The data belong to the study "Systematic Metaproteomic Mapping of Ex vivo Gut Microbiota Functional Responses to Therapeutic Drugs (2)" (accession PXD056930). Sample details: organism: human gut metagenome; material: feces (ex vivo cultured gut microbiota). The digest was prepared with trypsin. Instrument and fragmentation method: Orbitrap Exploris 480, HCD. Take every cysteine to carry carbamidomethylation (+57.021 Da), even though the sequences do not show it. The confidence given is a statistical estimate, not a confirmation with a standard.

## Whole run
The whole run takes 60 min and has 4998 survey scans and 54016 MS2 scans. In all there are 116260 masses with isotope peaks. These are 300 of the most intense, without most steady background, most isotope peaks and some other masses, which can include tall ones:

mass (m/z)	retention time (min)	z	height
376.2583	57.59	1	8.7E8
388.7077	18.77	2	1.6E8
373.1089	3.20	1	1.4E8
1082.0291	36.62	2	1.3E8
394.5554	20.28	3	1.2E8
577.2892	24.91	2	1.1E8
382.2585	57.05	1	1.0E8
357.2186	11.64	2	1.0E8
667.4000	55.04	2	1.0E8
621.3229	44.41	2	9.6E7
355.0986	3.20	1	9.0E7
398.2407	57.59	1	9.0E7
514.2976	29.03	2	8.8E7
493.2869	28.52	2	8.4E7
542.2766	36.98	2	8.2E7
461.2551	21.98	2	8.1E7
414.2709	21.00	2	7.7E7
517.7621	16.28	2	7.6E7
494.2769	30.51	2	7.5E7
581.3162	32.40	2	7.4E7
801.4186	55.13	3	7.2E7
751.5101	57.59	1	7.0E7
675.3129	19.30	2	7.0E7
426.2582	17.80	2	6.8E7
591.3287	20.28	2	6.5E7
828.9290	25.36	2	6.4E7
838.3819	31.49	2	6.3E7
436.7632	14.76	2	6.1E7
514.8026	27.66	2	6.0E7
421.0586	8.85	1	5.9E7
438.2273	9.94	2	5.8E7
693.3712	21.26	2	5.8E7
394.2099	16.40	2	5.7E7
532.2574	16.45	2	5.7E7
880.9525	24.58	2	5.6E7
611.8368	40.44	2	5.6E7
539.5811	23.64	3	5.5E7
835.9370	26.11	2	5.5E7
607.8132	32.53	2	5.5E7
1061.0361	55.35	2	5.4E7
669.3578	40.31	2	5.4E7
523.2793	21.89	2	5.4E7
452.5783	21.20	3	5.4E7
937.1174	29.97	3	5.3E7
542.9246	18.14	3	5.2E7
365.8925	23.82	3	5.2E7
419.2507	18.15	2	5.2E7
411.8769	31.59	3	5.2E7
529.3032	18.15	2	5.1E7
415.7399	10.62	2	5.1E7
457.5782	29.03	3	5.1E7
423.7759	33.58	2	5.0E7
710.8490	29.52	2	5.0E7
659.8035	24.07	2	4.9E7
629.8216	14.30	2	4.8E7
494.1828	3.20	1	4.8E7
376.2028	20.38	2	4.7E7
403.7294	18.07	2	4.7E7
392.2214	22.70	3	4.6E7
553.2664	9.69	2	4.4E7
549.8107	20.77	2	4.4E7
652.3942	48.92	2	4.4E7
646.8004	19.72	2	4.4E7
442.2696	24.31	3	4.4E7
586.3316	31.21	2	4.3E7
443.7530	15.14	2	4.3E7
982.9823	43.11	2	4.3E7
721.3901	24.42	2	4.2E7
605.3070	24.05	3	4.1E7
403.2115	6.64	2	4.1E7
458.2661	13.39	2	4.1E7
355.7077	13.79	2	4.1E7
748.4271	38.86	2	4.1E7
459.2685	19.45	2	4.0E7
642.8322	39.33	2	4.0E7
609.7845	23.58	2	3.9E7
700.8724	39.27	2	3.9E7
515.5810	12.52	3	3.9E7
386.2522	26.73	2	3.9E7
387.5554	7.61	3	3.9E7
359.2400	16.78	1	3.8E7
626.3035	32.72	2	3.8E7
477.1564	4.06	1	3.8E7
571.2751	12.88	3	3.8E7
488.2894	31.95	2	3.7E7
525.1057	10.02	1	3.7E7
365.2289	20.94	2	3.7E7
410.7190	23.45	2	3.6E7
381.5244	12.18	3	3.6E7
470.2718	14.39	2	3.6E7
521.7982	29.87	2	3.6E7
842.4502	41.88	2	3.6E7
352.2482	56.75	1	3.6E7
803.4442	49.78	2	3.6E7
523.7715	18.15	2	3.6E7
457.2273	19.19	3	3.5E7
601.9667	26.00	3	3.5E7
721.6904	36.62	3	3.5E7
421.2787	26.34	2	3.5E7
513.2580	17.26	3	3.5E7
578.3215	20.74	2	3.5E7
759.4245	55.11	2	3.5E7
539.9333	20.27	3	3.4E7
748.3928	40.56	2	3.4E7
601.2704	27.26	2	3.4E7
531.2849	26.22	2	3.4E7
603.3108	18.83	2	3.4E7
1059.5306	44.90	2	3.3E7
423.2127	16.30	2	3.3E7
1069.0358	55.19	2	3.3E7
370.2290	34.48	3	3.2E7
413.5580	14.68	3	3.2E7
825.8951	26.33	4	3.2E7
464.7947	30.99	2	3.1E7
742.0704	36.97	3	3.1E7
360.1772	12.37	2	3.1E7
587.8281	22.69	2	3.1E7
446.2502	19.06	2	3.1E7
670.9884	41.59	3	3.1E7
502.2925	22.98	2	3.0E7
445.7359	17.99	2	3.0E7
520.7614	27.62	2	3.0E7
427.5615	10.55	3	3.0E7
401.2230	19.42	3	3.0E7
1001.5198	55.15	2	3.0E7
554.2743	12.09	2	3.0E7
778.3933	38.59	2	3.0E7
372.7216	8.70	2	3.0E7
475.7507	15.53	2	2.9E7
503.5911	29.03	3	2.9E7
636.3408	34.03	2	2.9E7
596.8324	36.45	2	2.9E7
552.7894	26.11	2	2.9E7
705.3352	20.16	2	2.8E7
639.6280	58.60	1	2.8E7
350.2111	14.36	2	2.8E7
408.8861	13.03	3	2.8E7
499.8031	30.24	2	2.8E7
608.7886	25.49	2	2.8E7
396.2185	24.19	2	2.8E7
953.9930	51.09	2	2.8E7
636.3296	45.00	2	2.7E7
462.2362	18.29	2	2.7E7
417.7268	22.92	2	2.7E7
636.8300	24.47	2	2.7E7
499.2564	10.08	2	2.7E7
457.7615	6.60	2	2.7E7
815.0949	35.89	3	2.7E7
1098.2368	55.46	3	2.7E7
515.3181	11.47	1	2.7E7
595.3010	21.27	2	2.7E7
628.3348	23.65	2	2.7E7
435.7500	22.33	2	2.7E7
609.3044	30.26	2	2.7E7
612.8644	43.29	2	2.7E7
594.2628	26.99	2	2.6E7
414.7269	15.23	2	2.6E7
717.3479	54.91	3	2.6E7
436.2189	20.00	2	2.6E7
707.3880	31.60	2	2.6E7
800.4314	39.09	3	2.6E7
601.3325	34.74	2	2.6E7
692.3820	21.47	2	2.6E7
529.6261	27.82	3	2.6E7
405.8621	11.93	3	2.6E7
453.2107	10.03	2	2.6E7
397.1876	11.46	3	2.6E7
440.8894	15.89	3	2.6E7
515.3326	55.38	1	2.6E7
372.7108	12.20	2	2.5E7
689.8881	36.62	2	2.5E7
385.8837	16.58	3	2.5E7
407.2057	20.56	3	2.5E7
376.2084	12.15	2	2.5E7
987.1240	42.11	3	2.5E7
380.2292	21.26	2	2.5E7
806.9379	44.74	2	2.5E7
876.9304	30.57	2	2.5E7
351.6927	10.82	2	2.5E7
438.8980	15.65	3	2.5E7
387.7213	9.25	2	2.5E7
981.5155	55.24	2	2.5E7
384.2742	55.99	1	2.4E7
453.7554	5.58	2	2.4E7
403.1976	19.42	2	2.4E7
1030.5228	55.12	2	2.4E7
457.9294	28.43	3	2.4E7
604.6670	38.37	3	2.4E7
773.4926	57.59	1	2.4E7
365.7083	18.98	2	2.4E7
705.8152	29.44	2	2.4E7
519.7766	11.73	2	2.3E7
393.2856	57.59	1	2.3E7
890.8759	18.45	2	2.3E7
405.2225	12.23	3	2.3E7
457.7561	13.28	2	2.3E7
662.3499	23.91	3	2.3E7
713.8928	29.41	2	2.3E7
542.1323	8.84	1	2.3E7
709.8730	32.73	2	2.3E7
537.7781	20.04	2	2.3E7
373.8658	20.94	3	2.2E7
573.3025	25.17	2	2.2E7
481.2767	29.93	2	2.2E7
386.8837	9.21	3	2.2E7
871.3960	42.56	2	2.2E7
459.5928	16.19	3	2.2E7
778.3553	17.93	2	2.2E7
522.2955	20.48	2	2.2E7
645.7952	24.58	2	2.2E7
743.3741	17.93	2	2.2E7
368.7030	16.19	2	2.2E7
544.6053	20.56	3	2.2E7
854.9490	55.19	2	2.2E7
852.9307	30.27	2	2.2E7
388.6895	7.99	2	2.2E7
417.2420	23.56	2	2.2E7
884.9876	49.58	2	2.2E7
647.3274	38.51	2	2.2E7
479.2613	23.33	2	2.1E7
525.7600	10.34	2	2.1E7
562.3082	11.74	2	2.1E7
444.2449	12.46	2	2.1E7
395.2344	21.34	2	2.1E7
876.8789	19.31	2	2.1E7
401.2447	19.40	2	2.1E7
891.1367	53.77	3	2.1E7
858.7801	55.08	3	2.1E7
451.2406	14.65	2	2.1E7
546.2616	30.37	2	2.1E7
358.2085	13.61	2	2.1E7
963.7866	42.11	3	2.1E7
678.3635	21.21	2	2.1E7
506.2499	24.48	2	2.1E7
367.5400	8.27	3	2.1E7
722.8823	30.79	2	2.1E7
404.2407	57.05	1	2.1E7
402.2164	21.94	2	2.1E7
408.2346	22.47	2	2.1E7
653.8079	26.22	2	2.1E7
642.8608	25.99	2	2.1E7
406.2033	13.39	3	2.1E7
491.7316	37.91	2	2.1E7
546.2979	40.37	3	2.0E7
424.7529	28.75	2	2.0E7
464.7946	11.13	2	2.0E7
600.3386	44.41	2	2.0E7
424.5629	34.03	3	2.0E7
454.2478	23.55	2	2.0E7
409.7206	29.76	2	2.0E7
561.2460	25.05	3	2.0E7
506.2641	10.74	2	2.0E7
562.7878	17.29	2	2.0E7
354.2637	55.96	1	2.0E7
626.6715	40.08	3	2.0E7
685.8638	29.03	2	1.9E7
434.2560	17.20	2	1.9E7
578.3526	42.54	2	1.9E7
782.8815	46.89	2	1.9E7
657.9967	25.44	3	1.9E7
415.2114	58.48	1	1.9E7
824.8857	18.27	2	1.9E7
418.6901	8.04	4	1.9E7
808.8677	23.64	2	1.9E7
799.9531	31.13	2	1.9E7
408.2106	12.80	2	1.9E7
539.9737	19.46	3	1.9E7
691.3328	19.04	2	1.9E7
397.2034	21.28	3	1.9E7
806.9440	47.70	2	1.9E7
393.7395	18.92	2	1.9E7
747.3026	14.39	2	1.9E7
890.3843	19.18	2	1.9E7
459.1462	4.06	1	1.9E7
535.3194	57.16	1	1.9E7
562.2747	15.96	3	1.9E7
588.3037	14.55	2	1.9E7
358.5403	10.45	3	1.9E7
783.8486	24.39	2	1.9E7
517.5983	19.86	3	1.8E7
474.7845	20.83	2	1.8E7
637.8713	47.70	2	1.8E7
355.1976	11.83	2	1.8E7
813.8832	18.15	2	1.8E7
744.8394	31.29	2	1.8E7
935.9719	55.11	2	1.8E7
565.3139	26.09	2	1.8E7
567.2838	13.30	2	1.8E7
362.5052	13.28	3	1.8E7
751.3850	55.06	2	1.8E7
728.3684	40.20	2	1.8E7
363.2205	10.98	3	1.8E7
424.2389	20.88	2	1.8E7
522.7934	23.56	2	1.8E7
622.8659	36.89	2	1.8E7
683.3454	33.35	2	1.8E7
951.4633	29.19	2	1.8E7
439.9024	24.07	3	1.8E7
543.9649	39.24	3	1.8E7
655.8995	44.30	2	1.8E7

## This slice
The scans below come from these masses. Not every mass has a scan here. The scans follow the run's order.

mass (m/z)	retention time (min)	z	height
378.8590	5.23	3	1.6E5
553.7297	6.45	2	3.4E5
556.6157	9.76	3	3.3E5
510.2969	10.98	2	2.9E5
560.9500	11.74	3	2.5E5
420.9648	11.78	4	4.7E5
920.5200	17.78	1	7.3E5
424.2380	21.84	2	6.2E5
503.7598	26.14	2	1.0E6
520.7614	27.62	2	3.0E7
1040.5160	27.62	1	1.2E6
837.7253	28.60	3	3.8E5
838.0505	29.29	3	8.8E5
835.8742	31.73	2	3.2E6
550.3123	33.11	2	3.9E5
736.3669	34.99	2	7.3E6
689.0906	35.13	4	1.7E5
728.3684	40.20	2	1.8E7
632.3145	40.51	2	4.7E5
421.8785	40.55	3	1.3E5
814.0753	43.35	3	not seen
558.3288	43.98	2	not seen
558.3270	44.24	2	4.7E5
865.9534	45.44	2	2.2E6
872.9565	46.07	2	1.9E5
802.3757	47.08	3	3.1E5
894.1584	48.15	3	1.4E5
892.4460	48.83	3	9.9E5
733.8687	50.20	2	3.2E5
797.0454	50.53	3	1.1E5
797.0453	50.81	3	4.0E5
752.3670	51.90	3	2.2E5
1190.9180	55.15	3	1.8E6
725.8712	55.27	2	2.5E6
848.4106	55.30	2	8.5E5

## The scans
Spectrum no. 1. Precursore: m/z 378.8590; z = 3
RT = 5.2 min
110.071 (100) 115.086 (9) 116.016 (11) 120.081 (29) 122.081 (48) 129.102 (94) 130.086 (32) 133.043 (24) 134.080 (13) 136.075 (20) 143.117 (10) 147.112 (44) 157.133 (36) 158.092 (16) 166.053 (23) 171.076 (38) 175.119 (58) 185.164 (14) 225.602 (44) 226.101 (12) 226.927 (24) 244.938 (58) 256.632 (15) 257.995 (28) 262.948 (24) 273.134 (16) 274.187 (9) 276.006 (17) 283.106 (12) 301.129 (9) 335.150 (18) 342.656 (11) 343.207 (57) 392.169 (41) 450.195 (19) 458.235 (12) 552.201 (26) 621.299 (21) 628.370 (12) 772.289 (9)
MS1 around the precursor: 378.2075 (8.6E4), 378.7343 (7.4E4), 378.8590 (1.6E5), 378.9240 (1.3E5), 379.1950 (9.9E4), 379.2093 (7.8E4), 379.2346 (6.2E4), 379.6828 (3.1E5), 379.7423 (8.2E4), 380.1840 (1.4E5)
Likeliest peptide: not identified

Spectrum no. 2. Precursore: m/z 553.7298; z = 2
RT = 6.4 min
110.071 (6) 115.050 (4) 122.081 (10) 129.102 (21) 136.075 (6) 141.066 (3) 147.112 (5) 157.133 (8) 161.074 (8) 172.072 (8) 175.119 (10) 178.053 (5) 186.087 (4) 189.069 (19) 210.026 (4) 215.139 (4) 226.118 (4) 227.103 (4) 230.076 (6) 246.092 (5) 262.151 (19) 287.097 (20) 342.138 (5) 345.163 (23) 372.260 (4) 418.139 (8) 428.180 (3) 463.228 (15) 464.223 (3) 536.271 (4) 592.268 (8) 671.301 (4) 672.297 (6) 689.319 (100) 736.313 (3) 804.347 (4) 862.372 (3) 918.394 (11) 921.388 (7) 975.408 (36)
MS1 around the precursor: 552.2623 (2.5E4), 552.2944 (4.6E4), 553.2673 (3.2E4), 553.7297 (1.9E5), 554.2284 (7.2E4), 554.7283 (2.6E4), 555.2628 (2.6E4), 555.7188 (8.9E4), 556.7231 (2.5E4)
Likeliest peptide: MGGGDPESNSR
Probability: 0.99
Next best: none close
Matched peaks: int. GG = 115.050, a2 = 161.074, int. GGG = 172.072, y1 = 175.119, b2 = 189.069, int. PE = 227.103, int. GGD = 230.076, b3 = 246.092, y2 = 262.151, int. GGGD = 287.097, y6²⁺ = 345.163, b5 = 418.139, int. PESN = 428.180, y4 = 463.228, y5 = 592.268, y6-NH3 = 672.297, y6 = 689.319, y7 = 804.347, y9 = 918.394, y10 = 975.408

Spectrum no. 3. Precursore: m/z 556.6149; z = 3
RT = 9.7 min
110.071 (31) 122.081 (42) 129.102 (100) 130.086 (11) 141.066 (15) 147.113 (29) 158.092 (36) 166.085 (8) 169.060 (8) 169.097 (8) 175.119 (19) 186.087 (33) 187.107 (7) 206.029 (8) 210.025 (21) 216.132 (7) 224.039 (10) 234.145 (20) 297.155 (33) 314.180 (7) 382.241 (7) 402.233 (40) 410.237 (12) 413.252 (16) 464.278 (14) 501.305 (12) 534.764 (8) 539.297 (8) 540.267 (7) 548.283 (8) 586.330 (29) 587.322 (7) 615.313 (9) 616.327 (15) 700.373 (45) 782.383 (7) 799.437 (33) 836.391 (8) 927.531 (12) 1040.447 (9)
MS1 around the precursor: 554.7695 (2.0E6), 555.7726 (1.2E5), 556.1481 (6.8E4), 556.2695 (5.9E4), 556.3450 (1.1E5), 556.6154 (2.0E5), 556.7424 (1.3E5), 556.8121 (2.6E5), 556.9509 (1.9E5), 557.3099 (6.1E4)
Likeliest peptide: NANTAKHDTVDVPASK
Probability: 0.90
Next best: none close
Matched peaks: imm H = 110.071, y1-H2O = 129.102, y1-NH3 = 130.086, y1 = 147.113, a2 = 158.092, b2-NH3 = 169.060, b2 = 186.087, y2-H2O = 216.132, y2 = 234.145, y4 = 402.233, y5 = 501.305, y10²⁺ = 534.764, y6 = 616.327
Another precursor seems to contribute: GQKVNPISNR [z=2] - y1 = 175.119, b3 = 314.180, b4 = 413.252, y5 = 586.330, y6 = 700.373, y7 = 799.437, y8 = 927.531

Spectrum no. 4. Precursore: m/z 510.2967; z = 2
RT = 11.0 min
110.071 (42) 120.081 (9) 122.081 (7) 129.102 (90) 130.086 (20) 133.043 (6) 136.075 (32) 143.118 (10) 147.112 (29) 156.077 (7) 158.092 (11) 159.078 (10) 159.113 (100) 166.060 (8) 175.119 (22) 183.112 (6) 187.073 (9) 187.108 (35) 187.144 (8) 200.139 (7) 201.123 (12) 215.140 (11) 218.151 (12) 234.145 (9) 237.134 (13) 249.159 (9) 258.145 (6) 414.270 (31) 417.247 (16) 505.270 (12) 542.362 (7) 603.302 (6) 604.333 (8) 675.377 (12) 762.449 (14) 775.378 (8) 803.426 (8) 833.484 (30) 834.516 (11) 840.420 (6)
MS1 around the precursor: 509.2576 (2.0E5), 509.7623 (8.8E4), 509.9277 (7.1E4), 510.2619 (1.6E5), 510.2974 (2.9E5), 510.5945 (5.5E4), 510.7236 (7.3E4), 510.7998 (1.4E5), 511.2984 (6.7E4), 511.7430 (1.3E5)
Likeliest peptide: SVAGYKPVAK
Probability: 0.99
Next best: none close
Matched peaks: y1-H2O = 129.102, y1-NH3 = 130.086, imm Y = 136.075, y1 = 147.112, a2 = 159.113, b2 = 187.108, y2-H2O = 200.139, y2-NH3 = 201.123, y2 = 218.151, b3 = 258.145, y4 = 414.270, y8²⁺ = 417.247, y5 = 542.362, y7 = 762.449, y8 = 833.484

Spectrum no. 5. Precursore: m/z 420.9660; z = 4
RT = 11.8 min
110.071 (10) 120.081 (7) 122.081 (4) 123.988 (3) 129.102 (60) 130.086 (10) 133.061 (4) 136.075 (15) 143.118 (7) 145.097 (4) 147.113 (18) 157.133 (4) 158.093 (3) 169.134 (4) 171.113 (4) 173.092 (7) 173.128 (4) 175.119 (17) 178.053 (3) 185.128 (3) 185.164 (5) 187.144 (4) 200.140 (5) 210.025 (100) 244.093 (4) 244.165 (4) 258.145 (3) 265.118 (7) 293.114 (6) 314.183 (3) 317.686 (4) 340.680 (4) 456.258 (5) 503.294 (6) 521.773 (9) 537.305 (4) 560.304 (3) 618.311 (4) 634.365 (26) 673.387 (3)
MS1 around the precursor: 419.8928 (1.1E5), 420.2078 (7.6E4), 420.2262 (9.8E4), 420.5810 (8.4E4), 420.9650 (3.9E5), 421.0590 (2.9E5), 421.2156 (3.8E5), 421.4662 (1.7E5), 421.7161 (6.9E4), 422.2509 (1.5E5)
Likeliest peptide: MDQTAETAAKPAYKR
Probability: 0.90
Next best: none close
Matched peaks: imm Y = 136.075, y1-NH3 = 158.093, y1 = 175.119, y5²⁺ = 317.686, y9²⁺ = 503.294, y5 = 634.365

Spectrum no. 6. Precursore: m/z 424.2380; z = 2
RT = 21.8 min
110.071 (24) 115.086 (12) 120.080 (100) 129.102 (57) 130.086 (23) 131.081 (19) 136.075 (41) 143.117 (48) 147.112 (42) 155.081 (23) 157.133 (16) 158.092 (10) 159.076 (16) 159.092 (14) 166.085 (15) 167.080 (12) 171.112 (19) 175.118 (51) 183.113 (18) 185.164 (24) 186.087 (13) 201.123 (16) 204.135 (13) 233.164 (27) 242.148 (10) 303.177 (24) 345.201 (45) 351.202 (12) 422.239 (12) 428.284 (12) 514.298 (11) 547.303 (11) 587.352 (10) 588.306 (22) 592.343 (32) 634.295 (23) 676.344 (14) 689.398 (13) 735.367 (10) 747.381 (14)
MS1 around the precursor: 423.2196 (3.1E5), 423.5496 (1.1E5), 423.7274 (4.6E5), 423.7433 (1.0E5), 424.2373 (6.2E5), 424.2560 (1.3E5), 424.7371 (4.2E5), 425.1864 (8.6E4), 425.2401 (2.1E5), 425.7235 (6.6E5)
Likeliest peptide: ASPGIAFGK
Probability: 0.99
Next best: none close
Matched peaks: imm F = 120.080, y1-H2O = 129.102, y1-NH3 = 130.086, a2 = 131.081, y1 = 147.112, b2 = 159.076, y2 = 204.135, int. GIA = 242.148, y7²⁺ = 345.201, y3 = 351.202, y4 = 422.239, y6 = 592.343, y7 = 689.398

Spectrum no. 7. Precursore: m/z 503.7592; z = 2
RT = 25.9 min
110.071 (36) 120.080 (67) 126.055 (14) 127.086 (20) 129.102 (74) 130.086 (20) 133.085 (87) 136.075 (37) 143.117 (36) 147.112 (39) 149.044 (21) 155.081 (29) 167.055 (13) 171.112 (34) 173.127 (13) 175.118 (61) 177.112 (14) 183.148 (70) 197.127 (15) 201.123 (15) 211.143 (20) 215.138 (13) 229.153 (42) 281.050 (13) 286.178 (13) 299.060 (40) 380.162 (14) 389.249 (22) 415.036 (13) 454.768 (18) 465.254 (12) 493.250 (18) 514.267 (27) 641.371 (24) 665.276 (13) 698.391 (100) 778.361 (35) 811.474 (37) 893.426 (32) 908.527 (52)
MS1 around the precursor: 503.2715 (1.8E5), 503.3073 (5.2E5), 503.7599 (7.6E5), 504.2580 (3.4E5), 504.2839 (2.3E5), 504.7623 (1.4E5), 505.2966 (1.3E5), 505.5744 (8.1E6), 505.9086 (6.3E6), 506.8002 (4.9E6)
Likeliest peptide: LGANHPMGPL
Probability: 0.99
Next best: none close
Matched peaks: imm H = 110.071, a2 = 143.117, b2 = 171.112, y2-H2O = 211.143, y2 = 229.153, y3 = 286.178, a5 = 465.254, b5 = 493.250, y5 = 514.267, b8 = 778.361, y9 = 893.426

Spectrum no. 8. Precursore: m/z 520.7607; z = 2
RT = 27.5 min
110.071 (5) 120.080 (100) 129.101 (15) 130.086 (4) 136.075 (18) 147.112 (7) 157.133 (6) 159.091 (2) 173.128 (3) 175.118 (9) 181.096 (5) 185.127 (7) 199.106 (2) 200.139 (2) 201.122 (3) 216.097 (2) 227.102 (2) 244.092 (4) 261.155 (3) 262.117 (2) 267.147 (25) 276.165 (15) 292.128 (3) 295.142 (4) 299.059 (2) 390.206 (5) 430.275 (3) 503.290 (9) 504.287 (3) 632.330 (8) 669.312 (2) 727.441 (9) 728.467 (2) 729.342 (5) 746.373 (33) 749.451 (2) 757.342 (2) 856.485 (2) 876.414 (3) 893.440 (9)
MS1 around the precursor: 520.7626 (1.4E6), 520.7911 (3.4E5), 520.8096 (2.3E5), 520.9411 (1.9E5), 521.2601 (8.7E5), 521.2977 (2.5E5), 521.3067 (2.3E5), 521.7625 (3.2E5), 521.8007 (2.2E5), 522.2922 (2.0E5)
Likeliest peptide: FFNELNTR
Probability: 0.99
Next best: none close
Matched peaks: imm F = 120.080, y1 = 175.118, int. NT = 216.097, int. NE = 244.092, int. FN = 262.117, a2 = 267.147, y2 = 276.165, b2 = 295.142, y3 = 390.206, y4 = 503.290, y5 = 632.330, y6-NH3 = 729.342, y6 = 746.373, y7-NH3 = 876.414, y7 = 893.440

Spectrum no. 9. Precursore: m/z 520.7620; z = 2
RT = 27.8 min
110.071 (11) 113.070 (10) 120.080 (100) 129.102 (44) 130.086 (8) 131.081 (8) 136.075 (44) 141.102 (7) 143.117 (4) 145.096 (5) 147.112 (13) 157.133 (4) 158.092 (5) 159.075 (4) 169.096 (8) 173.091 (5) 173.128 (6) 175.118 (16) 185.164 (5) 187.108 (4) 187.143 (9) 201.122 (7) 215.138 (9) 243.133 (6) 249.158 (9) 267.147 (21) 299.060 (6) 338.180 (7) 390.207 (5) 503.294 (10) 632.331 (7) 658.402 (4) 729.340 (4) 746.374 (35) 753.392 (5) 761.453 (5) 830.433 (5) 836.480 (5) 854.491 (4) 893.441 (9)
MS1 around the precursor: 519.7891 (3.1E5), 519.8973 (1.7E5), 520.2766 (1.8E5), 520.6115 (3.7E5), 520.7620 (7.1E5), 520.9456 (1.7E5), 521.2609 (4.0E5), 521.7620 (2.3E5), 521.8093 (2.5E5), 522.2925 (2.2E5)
Same precursor as scan 8 and at about the same time. Recurring here: scan 8's y1, y3, y4, y5, y6 and y7.
Likeliest peptide: FFNELNTR
Probability: 0.99
Next best: none close
Matched peaks: imm F = 120.080, y1-NH3 = 158.092, y1 = 175.118, int. EL-CO = 215.138, int. EL = 243.133, a2 = 267.147, y3 = 390.207, y4 = 503.294, y5 = 632.331, y6 = 746.374, y7 = 893.441

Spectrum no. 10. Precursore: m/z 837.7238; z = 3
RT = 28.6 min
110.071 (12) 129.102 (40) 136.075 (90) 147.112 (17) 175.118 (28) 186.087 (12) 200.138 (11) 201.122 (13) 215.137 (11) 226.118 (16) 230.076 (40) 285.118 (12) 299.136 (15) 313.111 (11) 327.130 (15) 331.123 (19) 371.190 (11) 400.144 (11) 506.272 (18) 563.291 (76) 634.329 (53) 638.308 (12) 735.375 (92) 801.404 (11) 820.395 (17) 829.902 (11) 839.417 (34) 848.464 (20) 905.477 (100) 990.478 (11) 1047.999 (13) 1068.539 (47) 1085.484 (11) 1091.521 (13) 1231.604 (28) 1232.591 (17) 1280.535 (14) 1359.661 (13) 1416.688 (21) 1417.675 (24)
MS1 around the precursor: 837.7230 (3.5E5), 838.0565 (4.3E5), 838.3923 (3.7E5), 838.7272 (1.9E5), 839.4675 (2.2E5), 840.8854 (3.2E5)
Likeliest peptide: DNTSNGTYNKGQYYGITAGPAYR
Probability: 0.99
Next best: none close
Matched peaks: imm Y = 136.075, y1 = 175.118, int. GQ = 186.087, int. IT = 215.137, int. AGP = 226.118, b2 = 230.076, int. YY-CO = 299.136, b3-H2O = 313.111, int. YY = 327.130, b3 = 331.123, b4-H2O = 400.144, y4 = 506.272, y5 = 563.291, y6 = 634.329, y7 = 735.375, y8 = 848.464, y9 = 905.477, y18²⁺ = 990.478, y10 = 1068.539, y11 = 1231.604, b12 = 1280.535, y12 = 1359.661, y13 = 1416.688

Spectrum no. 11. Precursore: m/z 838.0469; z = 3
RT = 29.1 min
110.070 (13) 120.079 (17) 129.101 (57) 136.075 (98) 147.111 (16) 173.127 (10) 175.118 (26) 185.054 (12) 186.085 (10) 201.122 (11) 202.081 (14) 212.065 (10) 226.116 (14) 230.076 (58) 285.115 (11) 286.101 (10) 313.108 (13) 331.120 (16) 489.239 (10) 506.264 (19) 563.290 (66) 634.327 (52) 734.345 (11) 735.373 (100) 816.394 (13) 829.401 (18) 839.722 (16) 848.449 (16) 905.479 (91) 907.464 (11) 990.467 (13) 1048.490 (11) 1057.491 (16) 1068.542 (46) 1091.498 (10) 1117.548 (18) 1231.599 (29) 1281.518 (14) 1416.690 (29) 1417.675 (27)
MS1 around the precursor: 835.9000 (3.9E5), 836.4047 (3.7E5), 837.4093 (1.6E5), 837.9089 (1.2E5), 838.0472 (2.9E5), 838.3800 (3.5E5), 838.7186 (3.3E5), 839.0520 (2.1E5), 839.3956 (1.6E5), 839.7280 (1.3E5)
Relative to scan 10, the neutral mass is about 0.97 Da heavier. Recurring here: that scan's y6, y7, y8, y9, y10, y11, y13 and y18²⁺. Moved by the same mass: scan 10's b12 to 1281.518.
Likeliest peptide: DNTSN[Deamidated]GTYNKGQYYGITAGPAYR
Probability: 0.95
Next best: none close
Matched peaks: imm Y = 136.075, y1 = 175.118, int. GQ = 186.085, a2 = 202.081, b2-H2O = 212.065, int. AGP = 226.116, b2 = 230.076, b3-H2O = 313.108, b3 = 331.120, y4-NH3 = 489.239, y4 = 506.264, y5 = 563.290, y6 = 634.327, y7 = 735.373, y8 = 848.449, y9 = 905.479, y18²⁺ = 990.467, y10 = 1068.542, y20²⁺ = 1091.498, y11 = 1231.599, b12 = 1281.518, y13 = 1416.690

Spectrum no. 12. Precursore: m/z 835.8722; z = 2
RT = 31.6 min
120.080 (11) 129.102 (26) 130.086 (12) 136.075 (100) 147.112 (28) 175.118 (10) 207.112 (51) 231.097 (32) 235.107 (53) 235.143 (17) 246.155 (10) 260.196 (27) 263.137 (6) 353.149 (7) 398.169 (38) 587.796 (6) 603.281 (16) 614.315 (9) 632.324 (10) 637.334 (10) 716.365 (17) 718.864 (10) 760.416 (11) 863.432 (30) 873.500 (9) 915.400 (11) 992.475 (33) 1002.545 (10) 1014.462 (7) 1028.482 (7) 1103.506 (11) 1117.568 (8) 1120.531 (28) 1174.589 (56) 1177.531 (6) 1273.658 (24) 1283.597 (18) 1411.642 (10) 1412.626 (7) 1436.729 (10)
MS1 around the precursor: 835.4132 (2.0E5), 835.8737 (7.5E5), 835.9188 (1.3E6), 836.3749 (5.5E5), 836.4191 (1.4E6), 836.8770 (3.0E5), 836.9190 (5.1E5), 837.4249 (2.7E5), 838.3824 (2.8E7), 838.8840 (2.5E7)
Likeliest peptide: AGDGSYQEFLNNEAR
Probability: 0.99
Next best: none close
Matched peaks: imm F = 120.080, imm Y = 136.075, y1 = 175.118, y2 = 246.155, y5 = 603.281, y6 = 716.365, y7 = 863.432, y8 = 992.475, y9-NH3 = 1103.506, y9 = 1120.531, y10 = 1283.597
Another precursor seems to contribute: SFYVGDELKQEDIK [z=2] - y1 = 147.112, b2 = 235.107, y2 = 260.196, b3 = 398.169, y5 = 632.324, y6 = 760.416, y7 = 873.500, y8 = 1002.545, y9 = 1117.568, y10 = 1174.589, y11 = 1273.658, y12 = 1436.729

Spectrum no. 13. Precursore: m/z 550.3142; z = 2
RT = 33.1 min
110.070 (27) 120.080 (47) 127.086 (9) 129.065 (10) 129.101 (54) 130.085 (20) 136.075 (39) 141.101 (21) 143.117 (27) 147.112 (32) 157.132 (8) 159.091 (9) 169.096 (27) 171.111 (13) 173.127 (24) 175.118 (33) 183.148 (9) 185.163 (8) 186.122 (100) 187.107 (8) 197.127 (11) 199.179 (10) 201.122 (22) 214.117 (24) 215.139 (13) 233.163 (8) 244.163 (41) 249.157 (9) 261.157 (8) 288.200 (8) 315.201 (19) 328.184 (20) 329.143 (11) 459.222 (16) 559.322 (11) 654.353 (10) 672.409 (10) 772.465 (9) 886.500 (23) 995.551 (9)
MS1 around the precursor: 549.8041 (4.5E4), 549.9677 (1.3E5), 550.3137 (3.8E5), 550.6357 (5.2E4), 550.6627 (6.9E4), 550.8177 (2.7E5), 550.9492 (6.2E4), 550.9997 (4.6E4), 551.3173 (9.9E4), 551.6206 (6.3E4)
Likeliest peptide: NVDVIMIAPK
Probability: 0.99
Next best: none close
Matched peaks: y1-H2O = 129.101, y1-NH3 = 130.085, y1 = 147.112, a2 = 186.122, b2 = 214.117, y2 = 244.163, y3 = 315.201, int. DVI = 328.184, b3 = 329.143, int. DVIM = 459.222, y5 = 559.322, y6 = 672.409, y8 = 886.500

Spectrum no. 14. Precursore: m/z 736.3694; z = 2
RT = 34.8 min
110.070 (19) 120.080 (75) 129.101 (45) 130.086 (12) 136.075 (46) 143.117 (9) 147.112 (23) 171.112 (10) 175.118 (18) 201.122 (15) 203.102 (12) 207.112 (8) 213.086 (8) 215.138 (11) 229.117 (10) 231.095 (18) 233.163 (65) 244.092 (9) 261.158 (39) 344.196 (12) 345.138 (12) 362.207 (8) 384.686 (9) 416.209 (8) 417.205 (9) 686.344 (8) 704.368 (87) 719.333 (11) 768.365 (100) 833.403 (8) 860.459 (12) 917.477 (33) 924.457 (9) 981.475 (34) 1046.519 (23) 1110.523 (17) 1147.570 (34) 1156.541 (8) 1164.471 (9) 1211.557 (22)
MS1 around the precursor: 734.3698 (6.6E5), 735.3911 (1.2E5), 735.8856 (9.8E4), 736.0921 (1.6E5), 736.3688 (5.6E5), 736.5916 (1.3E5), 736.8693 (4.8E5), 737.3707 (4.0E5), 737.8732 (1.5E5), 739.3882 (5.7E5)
Likeliest peptide: FLTEGGVPFTM[Oxidation]TR
Probability: 0.99
Next best: none close
Matched peaks: imm F = 120.080, y1 = 175.118, int. TE-CO = 203.102, int. TE-H2O = 213.086, int. LT = 215.138, int. TE = 231.095, a2 = 233.163, int. EGG = 244.092, b2 = 261.158, b3-H2O = 344.196, int. TEGG = 345.138, b3 = 362.207, y6²⁺ = 384.686, b7-H2O = 686.344, y6-CH4SO = 704.368, y6 = 768.365, y8-CH4SO = 860.459, y9-CH4SO = 917.477, y8 = 924.457, y9 = 981.475, y10-CH4SO = 1046.519, y10 = 1110.523, y11-CH4SO = 1147.570, y11 = 1211.557

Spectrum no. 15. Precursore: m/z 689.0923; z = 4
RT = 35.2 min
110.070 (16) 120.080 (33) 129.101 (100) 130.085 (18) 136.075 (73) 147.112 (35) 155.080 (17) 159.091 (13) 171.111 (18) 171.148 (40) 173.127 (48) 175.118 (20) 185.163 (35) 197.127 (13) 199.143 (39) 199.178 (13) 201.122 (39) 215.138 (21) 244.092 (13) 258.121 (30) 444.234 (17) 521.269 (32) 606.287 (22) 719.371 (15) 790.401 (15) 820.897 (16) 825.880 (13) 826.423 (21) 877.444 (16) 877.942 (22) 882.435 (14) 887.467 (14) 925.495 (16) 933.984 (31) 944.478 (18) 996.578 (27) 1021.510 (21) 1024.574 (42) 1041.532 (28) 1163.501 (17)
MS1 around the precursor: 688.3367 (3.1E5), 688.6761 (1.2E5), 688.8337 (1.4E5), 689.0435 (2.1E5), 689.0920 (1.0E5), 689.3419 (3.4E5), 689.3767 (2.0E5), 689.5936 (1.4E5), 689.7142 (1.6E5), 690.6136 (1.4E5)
Likeliest peptide: VKEVGADQYIDTDKHTWSTDGFLK
Probability: 0.60
Next best: none close
Matched peaks: imm H = 110.070, imm F = 120.080, y1-H2O = 129.101, y1-NH3 = 130.085, imm Y = 136.075, y1 = 147.112, imm W = 159.091, int. GAD = 244.092, y14²⁺ = 825.880, y15²⁺ = 882.435

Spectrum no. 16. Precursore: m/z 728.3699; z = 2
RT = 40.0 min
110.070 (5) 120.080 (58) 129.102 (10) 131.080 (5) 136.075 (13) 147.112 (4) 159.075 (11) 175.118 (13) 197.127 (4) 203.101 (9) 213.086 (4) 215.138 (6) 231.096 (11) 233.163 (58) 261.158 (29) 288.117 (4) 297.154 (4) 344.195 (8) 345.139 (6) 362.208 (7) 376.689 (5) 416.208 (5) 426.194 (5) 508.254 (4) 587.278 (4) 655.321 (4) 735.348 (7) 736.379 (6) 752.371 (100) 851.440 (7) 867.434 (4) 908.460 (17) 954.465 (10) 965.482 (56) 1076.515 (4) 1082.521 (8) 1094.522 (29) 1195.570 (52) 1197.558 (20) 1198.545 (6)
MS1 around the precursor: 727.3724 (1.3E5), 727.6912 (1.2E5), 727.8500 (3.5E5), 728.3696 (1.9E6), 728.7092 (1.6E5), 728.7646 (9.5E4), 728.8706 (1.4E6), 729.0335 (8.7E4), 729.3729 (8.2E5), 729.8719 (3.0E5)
Relative to scan 14, the neutral mass is about 16.00 Da lighter. Shared peaks include scan 14's b2, b3 and y1. Moved by the same mass, divided by the ion's charge: that scan's y6 to 752.371, y6²⁺ to 376.689, y8 to 908.460, y9 to 965.482, y10 to 1094.522.
Likeliest peptide: FLTEGGVPFTMTR
Probability: 0.99
Next best: none close
Matched peaks: imm F = 120.080, y1 = 175.118, int. VP = 197.127, int. TE-CO = 203.101, int. TE-H2O = 213.086, int. LT = 215.138, int. TE = 231.096, a2 = 233.163, b2 = 261.158, int. TEG = 288.117, b3-H2O = 344.195, int. TEGG = 345.139, b3 = 362.208, y6²⁺ = 376.689, y4 = 508.254, b6-H2O = 587.278, y5 = 655.321, y6-NH3 = 735.348, y6 = 752.371, y7 = 851.440, y8 = 908.460, y9 = 965.482, y10-H2O = 1076.515, y10 = 1094.522, y11 = 1195.570

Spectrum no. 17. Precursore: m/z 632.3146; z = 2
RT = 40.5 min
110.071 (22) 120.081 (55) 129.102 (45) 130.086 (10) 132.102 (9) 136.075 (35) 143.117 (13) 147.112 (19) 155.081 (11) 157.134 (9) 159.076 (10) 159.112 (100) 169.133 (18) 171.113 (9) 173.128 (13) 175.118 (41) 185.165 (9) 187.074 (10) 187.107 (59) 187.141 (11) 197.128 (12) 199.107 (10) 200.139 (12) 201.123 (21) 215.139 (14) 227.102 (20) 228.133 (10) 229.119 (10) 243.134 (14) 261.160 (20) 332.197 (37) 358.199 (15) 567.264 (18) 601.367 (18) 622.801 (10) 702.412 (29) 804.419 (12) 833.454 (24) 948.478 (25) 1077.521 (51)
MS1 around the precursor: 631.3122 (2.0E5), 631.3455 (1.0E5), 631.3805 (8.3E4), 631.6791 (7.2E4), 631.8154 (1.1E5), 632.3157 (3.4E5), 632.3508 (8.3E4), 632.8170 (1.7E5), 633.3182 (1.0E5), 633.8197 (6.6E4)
Likeliest peptide: SVEDMTALLER
Probability: 0.99
Next best: none close
Matched peaks: a2 = 159.112, y1 = 175.118, b2 = 187.107, y5 = 601.367, y6 = 702.412, y7 = 833.454, y8 = 948.478, y9 = 1077.521

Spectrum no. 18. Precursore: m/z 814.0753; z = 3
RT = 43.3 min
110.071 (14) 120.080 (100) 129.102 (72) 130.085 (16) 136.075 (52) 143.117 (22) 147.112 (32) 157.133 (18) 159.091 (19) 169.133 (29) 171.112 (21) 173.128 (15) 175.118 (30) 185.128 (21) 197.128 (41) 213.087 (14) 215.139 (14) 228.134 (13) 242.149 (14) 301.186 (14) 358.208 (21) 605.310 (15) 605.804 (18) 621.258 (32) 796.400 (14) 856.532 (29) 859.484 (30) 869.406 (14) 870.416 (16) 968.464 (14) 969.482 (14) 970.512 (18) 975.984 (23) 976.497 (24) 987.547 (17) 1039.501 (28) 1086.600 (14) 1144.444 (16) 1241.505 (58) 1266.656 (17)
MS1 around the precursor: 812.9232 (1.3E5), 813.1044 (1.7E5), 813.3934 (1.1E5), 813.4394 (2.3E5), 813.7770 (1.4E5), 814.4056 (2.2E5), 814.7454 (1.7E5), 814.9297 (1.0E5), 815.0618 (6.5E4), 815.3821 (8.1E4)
Likeliest peptide: VAKPTVFIPVFPGTNCEYDSAK
Probability: 0.60
Next best: none close
Matched peaks: imm F = 120.080, y1-H2O = 129.102, y1-NH3 = 130.085, imm Y = 136.075, a2 = 143.117, y1 = 147.112, b2 = 171.112, int. FIP = 358.208, y11²⁺ = 621.258, b8 = 856.532, y10 = 1144.444, y11 = 1241.505

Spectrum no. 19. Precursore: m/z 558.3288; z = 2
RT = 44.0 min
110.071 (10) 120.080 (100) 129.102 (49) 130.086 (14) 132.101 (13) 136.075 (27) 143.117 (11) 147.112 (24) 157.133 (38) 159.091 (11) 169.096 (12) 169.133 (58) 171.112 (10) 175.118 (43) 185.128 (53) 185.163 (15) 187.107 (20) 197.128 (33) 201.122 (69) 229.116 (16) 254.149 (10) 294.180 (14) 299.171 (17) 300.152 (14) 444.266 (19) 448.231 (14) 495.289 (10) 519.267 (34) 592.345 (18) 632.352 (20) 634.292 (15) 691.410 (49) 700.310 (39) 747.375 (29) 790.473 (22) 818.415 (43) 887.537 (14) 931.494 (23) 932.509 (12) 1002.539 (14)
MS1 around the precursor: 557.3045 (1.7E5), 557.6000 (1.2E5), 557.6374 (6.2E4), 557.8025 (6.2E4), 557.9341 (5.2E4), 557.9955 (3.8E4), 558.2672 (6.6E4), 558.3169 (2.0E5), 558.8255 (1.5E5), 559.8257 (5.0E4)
Likeliest peptide: DLPVVAQVFK
Probability: 0.99
Next best: none close
Matched peaks: imm F = 120.080, y1-H2O = 129.102, y1-NH3 = 130.086, y1 = 147.112, a2 = 201.122, b2 = 229.116, y2 = 294.180, int. VAQ = 299.171, y8²⁺ = 444.266, int. PVVAQ = 495.289, y5 = 592.345, y6 = 691.410, y7 = 790.473, y8 = 887.537

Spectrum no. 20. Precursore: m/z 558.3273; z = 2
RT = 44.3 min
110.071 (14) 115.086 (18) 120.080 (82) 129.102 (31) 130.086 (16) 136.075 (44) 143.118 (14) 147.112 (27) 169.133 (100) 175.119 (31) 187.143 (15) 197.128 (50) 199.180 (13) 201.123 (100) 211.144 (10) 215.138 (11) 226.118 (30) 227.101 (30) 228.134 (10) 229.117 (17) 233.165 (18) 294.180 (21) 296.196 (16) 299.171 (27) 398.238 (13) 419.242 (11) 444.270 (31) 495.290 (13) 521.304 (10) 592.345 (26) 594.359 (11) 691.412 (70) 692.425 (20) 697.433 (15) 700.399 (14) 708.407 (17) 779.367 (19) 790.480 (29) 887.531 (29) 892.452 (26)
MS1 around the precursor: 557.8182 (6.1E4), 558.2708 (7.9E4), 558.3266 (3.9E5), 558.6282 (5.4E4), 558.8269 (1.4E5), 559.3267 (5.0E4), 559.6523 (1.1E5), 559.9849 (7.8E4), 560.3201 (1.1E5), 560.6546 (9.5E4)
Same precursor as scan 19 and at about the same time. Recurring here: scan 19's b2, y1, y2, y5, y6, y7, y8 and y8²⁺.
Likeliest peptide: DLPVVAQVFK
Probability: 0.99
Next best: none close
Matched peaks: imm F = 120.080, y1-H2O = 129.102, y1-NH3 = 130.086, y1 = 147.112, int. PV-CO = 169.133, int. PV = 197.128, a2 = 201.123, int. LP = 211.144, int. QV = 228.134, b2 = 229.117, y2 = 294.180, int. PVV = 296.196, int. VAQ = 299.171, int. VVAQ = 398.238, y8²⁺ = 444.270, int. PVVAQ = 495.290, y4 = 521.304, y5 = 592.345, int. PVVAQV = 594.359, y6 = 691.412, y7 = 790.480, y8 = 887.531

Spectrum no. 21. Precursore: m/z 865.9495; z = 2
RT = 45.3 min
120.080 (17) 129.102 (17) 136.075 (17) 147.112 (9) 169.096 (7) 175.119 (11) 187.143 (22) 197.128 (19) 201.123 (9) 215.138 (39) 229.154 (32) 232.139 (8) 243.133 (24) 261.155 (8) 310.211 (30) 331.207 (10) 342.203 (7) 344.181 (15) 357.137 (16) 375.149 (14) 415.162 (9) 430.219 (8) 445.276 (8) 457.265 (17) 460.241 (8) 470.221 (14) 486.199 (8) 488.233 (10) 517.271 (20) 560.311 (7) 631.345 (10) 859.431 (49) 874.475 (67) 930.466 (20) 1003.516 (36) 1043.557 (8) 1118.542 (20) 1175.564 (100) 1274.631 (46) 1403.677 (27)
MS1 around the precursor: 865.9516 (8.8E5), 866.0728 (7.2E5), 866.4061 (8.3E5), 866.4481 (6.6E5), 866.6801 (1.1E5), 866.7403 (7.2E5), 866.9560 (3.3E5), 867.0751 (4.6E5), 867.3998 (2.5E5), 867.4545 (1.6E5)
Likeliest peptide: LTIEVGDEPFIGEVGR
Probability: 0.99
Next best: none close
Matched peaks: imm F = 120.080, y1 = 175.119, a2 = 187.143, b2-H2O = 197.128, b2 = 215.138, y2 = 232.139, int. IE = 243.133, b3-H2O = 310.211, y3 = 331.207, int. IEV = 342.203, int. TIE = 344.181, b4 = 457.265, y5 = 517.271, y8 = 874.475, y9 = 1003.516, y10 = 1118.542, y11 = 1175.564, y12 = 1274.631, y13 = 1403.677
Another precursor seems to contribute: ASDTIISAASCTTNCLAPMADALNK [z=3] - y1 = 147.112, y2 = 261.155, b4 = 375.149, y4 = 445.276, b5 = 488.233, y8 = 859.431, y9 = 930.466, y10 = 1043.557

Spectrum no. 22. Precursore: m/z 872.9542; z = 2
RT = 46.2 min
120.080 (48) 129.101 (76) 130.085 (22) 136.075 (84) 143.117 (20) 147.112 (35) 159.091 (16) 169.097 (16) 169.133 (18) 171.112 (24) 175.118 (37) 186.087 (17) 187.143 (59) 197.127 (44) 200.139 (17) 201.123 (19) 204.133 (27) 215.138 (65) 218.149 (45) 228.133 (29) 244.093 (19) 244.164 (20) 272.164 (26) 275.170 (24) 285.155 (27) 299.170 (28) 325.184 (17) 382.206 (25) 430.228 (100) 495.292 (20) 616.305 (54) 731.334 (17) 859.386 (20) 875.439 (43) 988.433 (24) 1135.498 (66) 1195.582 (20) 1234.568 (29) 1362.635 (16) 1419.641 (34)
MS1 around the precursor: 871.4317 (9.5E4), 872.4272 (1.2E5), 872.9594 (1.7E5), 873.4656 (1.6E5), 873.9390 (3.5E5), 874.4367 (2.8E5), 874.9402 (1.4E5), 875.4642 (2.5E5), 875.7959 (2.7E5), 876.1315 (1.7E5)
Likeliest peptide: unassigned

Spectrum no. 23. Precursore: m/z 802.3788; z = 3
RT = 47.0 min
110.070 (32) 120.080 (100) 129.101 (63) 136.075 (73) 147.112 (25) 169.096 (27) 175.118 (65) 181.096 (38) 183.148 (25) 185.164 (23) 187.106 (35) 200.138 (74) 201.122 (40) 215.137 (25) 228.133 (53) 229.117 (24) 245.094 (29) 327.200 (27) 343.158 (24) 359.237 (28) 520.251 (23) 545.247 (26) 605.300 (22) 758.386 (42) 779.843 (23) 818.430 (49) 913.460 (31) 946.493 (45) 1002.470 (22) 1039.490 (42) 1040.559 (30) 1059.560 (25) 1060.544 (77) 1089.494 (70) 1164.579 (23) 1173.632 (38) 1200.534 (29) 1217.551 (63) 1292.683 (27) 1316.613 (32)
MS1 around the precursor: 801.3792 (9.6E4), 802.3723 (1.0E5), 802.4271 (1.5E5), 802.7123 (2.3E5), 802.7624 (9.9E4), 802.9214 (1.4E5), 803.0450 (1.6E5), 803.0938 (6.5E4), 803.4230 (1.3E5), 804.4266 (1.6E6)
Likeliest peptide: M[Oxidation]PLNDIFNQVQSEDHFDAIR
Probability: 0.90
Next best: none close
Matched peaks: imm H = 110.070, imm F = 120.080, y1 = 175.118, b2-CH4SO = 181.096, b2 = 245.094, int. LND = 343.158, y3 = 359.237, y9²⁺ = 545.247, y6 = 758.386, y8 = 1002.470, b9 = 1089.494, y10-NH3 = 1200.534, y10 = 1217.551, b11 = 1316.613

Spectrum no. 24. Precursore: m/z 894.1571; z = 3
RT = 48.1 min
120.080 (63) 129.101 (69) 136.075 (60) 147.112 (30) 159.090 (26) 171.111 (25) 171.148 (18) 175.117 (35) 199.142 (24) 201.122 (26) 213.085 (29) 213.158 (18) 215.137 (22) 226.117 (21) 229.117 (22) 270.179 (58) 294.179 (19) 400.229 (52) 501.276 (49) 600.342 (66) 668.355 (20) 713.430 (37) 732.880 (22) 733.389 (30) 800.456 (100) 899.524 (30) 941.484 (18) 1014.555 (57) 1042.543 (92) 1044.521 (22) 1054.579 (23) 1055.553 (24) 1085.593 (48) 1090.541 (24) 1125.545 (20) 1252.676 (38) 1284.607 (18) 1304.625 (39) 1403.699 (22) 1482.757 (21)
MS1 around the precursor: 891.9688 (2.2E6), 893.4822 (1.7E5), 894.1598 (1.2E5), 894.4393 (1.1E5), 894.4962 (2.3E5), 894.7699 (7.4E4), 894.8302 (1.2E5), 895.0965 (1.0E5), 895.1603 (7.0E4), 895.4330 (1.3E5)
Likeliest peptide: VVALTGRDETPITELADVSIVTPAGR
Probability: 0.99
Next best: none close
Matched peaks: int. VA = 171.111, a2 = 171.148, y1 = 175.117, b2 = 199.142, int. SI = 201.122, int. IV = 213.158, int. LT = 215.137, int. PAG = 226.117, b3 = 270.179, y4 = 400.229, y5 = 501.276, y6 = 600.342, b13-H2O²⁺ = 668.355, y7 = 713.430, b14-H2O²⁺ = 732.880, y8 = 800.456, y9 = 899.524, b9 = 941.484, y10 = 1014.555, b10 = 1042.543, y11 = 1085.593, y21-NH3²⁺ = 1090.541, b12 = 1252.676, b14 = 1482.757

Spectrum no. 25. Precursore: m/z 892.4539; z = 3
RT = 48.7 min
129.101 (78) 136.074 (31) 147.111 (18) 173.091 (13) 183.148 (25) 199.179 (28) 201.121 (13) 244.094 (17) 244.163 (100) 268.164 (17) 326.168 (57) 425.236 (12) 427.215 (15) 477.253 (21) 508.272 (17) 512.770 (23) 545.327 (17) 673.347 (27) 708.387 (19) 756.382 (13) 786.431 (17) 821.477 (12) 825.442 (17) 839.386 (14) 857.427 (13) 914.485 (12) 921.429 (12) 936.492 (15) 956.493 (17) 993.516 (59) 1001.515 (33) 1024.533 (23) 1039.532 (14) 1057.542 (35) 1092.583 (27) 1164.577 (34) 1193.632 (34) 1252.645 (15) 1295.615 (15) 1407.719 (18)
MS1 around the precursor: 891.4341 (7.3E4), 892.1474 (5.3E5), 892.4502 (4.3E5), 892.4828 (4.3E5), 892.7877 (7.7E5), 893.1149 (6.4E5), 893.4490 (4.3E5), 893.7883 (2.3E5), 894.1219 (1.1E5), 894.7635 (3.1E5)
Likeliest peptide: ATLKPEGQQALDQMYSQLSNLDPK
Probability: 0.99
Next best: none close
Matched peaks: y1-H2O = 129.101, imm Y = 136.074, y1 = 147.111, b2 = 173.091, int. LS = 201.121, y2 = 244.163, b3-H2O = 268.164, int. LDP = 326.168, b9²⁺ = 477.253, b10²⁺ = 512.770, y6 = 673.347, b14²⁺ = 756.382, y7 = 786.431, b8 = 825.442, y8 = 914.485, y9 = 1001.515, b10 = 1024.533, y10 = 1164.577, b12 = 1252.645, y11 = 1295.615

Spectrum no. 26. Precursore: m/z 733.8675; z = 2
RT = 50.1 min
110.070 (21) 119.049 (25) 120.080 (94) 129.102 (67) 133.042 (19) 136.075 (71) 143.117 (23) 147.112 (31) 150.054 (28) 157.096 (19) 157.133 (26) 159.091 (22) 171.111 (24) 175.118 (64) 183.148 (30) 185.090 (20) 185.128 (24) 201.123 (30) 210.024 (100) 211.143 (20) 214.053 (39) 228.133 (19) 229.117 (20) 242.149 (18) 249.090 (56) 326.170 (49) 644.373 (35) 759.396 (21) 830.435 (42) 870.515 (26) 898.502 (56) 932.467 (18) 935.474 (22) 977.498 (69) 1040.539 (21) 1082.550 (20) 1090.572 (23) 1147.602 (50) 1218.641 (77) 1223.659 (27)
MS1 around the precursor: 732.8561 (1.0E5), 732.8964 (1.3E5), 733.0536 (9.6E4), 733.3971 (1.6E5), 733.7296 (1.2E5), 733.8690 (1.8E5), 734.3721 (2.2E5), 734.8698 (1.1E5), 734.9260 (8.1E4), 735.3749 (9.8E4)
Likeliest peptide: TM[Oxidation]AGLFADLIGADR
Probability: 0.99
Next best: none close
Matched peaks: imm F = 120.080, y1 = 175.118, b2-CH4SO = 185.090, int. AGL = 242.149, b2 = 249.090, y6 = 644.373, y7 = 759.396, y8 = 830.435, y9 = 977.498, y10 = 1090.572, y11 = 1147.602, y12 = 1218.641

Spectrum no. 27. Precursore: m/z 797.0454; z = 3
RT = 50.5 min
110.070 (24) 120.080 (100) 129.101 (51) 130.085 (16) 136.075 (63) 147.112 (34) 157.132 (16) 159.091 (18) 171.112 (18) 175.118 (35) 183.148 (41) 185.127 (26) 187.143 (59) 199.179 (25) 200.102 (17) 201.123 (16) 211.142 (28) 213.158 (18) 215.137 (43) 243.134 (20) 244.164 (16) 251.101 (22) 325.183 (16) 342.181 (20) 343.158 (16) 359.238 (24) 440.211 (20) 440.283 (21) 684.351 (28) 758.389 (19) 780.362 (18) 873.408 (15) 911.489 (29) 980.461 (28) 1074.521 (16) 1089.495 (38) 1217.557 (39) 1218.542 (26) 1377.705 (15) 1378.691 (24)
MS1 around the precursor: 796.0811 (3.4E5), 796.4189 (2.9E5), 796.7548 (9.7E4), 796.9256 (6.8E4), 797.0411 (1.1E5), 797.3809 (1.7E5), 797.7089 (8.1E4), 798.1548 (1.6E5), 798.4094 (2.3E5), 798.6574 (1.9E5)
Compared with scan 23, the neutral mass is about 16.00 Da lighter. Recurring here: that scan's y1, y3, y6 and y10.
Likeliest peptide: MPLNDIFNQVQSEDHFDAIR
Probability: 0.90
Next best: none close
Matched peaks: imm H = 110.070, imm F = 120.080, y1 = 175.118, int. PLN = 325.183, b3 = 342.181, int. LND = 343.158, y3 = 359.238, int. PLND = 440.211, b6 = 684.351, y6 = 758.389, y7 = 873.408, y9 = 1089.495, y10 = 1217.557

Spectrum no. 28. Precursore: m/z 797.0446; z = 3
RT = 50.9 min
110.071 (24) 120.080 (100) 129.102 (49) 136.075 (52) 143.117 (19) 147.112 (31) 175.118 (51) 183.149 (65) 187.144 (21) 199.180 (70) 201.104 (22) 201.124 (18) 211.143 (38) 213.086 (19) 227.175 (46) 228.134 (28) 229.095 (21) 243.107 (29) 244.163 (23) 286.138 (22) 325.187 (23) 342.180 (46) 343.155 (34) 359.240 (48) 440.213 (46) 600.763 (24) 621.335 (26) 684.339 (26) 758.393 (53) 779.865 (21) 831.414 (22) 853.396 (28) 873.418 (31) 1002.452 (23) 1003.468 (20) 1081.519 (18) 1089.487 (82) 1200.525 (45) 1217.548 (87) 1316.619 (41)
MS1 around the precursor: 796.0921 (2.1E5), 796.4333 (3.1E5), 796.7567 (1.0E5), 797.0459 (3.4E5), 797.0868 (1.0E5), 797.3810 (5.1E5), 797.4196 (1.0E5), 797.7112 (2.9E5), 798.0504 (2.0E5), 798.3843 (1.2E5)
Same precursor as scan 27 and at about the same time. Recurring here: scan 27's b3, b6, y1, y3, y6, y7, y9 and y10.
Likeliest peptide: MPLNDIFNQVQSEDHFDAIR
Probability: 0.99
Next best: none close
Matched peaks: imm H = 110.071, imm F = 120.080, y1 = 175.118, int. PL-CO = 183.149, a2 = 201.104, int. PL = 211.143, int. LN = 228.134, int. NQ = 243.107, int. PLN = 325.187, b3 = 342.180, y3 = 359.240, int. PLND = 440.213, y10-NH3²⁺ = 600.763, y5 = 621.335, b6 = 684.339, y6 = 758.393, y13²⁺ = 779.865, b7 = 831.414, y14²⁺ = 853.396, y7 = 873.418, y8 = 1002.452, y9 = 1089.487, y10-NH3 = 1200.525, y10 = 1217.548, y11 = 1316.619

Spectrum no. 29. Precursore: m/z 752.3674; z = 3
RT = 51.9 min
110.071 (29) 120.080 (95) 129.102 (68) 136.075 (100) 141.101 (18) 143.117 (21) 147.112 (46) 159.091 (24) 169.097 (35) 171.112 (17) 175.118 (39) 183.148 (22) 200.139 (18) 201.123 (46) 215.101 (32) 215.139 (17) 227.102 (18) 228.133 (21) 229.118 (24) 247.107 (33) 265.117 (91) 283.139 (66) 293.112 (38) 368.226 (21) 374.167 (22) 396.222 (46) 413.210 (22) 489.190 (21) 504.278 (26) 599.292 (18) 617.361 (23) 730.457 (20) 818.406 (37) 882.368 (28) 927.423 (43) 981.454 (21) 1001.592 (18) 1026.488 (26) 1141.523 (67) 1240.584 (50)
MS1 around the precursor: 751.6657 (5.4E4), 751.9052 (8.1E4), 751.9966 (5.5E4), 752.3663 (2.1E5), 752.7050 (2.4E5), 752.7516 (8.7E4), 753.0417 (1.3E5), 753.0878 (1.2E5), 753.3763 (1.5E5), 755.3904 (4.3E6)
Likeliest peptide: EYVDIPANLVDVAQEWHEK
Probability: 0.99
Next best: none close
Matched peaks: imm H = 110.071, y1-H2O = 129.102, imm Y = 136.075, int. PA-CO = 141.101, int. VA-CO = 143.117, y1 = 147.112, imm W = 159.091, int. PA = 169.097, int. VA = 171.112, int. NL-CO = 200.139, int. DI-CO = 201.123, int. VD = 215.101, int. NL = 228.133, int. DI = 229.118, a2 = 265.117, int. PAN = 283.139, b2 = 293.112, b3-H2O = 374.167, int. IPAN = 396.222, y3 = 413.210, b4-H2O = 489.190, y4 = 599.292, y14²⁺ = 818.406, y7 = 927.423, b17-H2O²⁺ = 981.454, y8 = 1026.488, y9 = 1141.523, y10 = 1240.584

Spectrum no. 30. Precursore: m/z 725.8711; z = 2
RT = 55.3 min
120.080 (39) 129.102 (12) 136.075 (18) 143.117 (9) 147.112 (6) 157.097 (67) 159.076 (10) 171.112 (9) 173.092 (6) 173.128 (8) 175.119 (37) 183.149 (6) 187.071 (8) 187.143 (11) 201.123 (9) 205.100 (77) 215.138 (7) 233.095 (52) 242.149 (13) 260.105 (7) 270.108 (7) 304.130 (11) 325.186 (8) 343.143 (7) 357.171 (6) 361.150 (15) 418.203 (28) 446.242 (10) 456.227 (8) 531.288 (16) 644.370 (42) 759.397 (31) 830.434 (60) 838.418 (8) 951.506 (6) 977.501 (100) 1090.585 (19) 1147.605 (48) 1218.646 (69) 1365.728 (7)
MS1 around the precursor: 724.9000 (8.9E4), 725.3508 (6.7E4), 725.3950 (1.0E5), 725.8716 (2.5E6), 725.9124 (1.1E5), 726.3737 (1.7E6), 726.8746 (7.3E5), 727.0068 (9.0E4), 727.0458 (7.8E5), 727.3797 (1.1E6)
Against scan 26, this peptide measures about 15.99 Da lighter. The peaks in common include scan 26's y1, y6, y7, y8, y9, y10, y11 and y12. Shifted by that mass: that scan's b2 to 233.095.
Likeliest peptide: TMAGLFADLIGADR
Probability: 0.99
Next best: none close
Matched peaks: imm F = 120.080, int. GL-CO = 143.117, int. AD-CO = 159.076, int. GL = 171.112, y1 = 175.119, int. AD = 187.071, a2 = 205.100, b2 = 233.095, int. AGL = 242.149, int. MAG = 260.105, b3 = 304.130, b4-H2O = 343.143, b4 = 361.150, y4 = 418.203, b5-H2O = 456.227, y5 = 531.288, y6 = 644.370, y7 = 759.397, y8 = 830.434, y9 = 977.501, y10 = 1090.585, y11 = 1147.605, y12 = 1218.646

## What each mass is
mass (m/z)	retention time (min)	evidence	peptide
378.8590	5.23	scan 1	no label
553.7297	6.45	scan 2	MGGGDPESNSR
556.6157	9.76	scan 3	NANTAKHDTVDVPASK
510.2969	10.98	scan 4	SVAGYKPVAK
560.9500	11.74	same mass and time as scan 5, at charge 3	MDQTAETAAKPAYKR
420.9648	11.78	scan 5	MDQTAETAAKPAYKR
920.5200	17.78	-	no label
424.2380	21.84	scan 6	ASPGIAFGK
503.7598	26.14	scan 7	LGANHPMGPL
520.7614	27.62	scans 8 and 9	FFNELNTR
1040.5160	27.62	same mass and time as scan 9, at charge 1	FFNELNTR
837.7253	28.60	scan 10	DNTSNGTYNKGQYYGITAGPAYR
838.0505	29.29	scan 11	DNTSN[Deamidated]GTYNKGQYYGITAGPAYR
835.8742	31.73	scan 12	AGDGSYQEFLNNEAR
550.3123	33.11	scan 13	NVDVIMIAPK
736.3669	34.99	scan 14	FLTEGGVPFTM[Oxidation]TR
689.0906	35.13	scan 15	VKEVGADQYIDTDKHTWSTDGFLK (uncertain)
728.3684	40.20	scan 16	FLTEGGVPFTMTR
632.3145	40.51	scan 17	SVEDMTALLER
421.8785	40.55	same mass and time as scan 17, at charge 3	SVEDMTALLER
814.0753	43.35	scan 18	VAKPTVFIPVFPGTNCEYDSAK (uncertain)
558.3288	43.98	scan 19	DLPVVAQVFK
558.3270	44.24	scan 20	DLPVVAQVFK
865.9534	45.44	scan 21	LTIEVGDEPFIGEVGR
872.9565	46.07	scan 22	no label
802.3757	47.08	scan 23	M[Oxidation]PLNDIFNQVQSEDHFDAIR
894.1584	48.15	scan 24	VVALTGRDETPITELADVSIVTPAGR
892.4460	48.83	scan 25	ATLKPEGQQALDQMYSQLSNLDPK
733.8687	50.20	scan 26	TM[Oxidation]AGLFADLIGADR
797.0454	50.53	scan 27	MPLNDIFNQVQSEDHFDAIR
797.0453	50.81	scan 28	MPLNDIFNQVQSEDHFDAIR
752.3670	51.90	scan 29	EYVDIPANLVDVAQEWHEK
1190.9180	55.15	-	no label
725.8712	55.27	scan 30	TMAGLFADLIGADR
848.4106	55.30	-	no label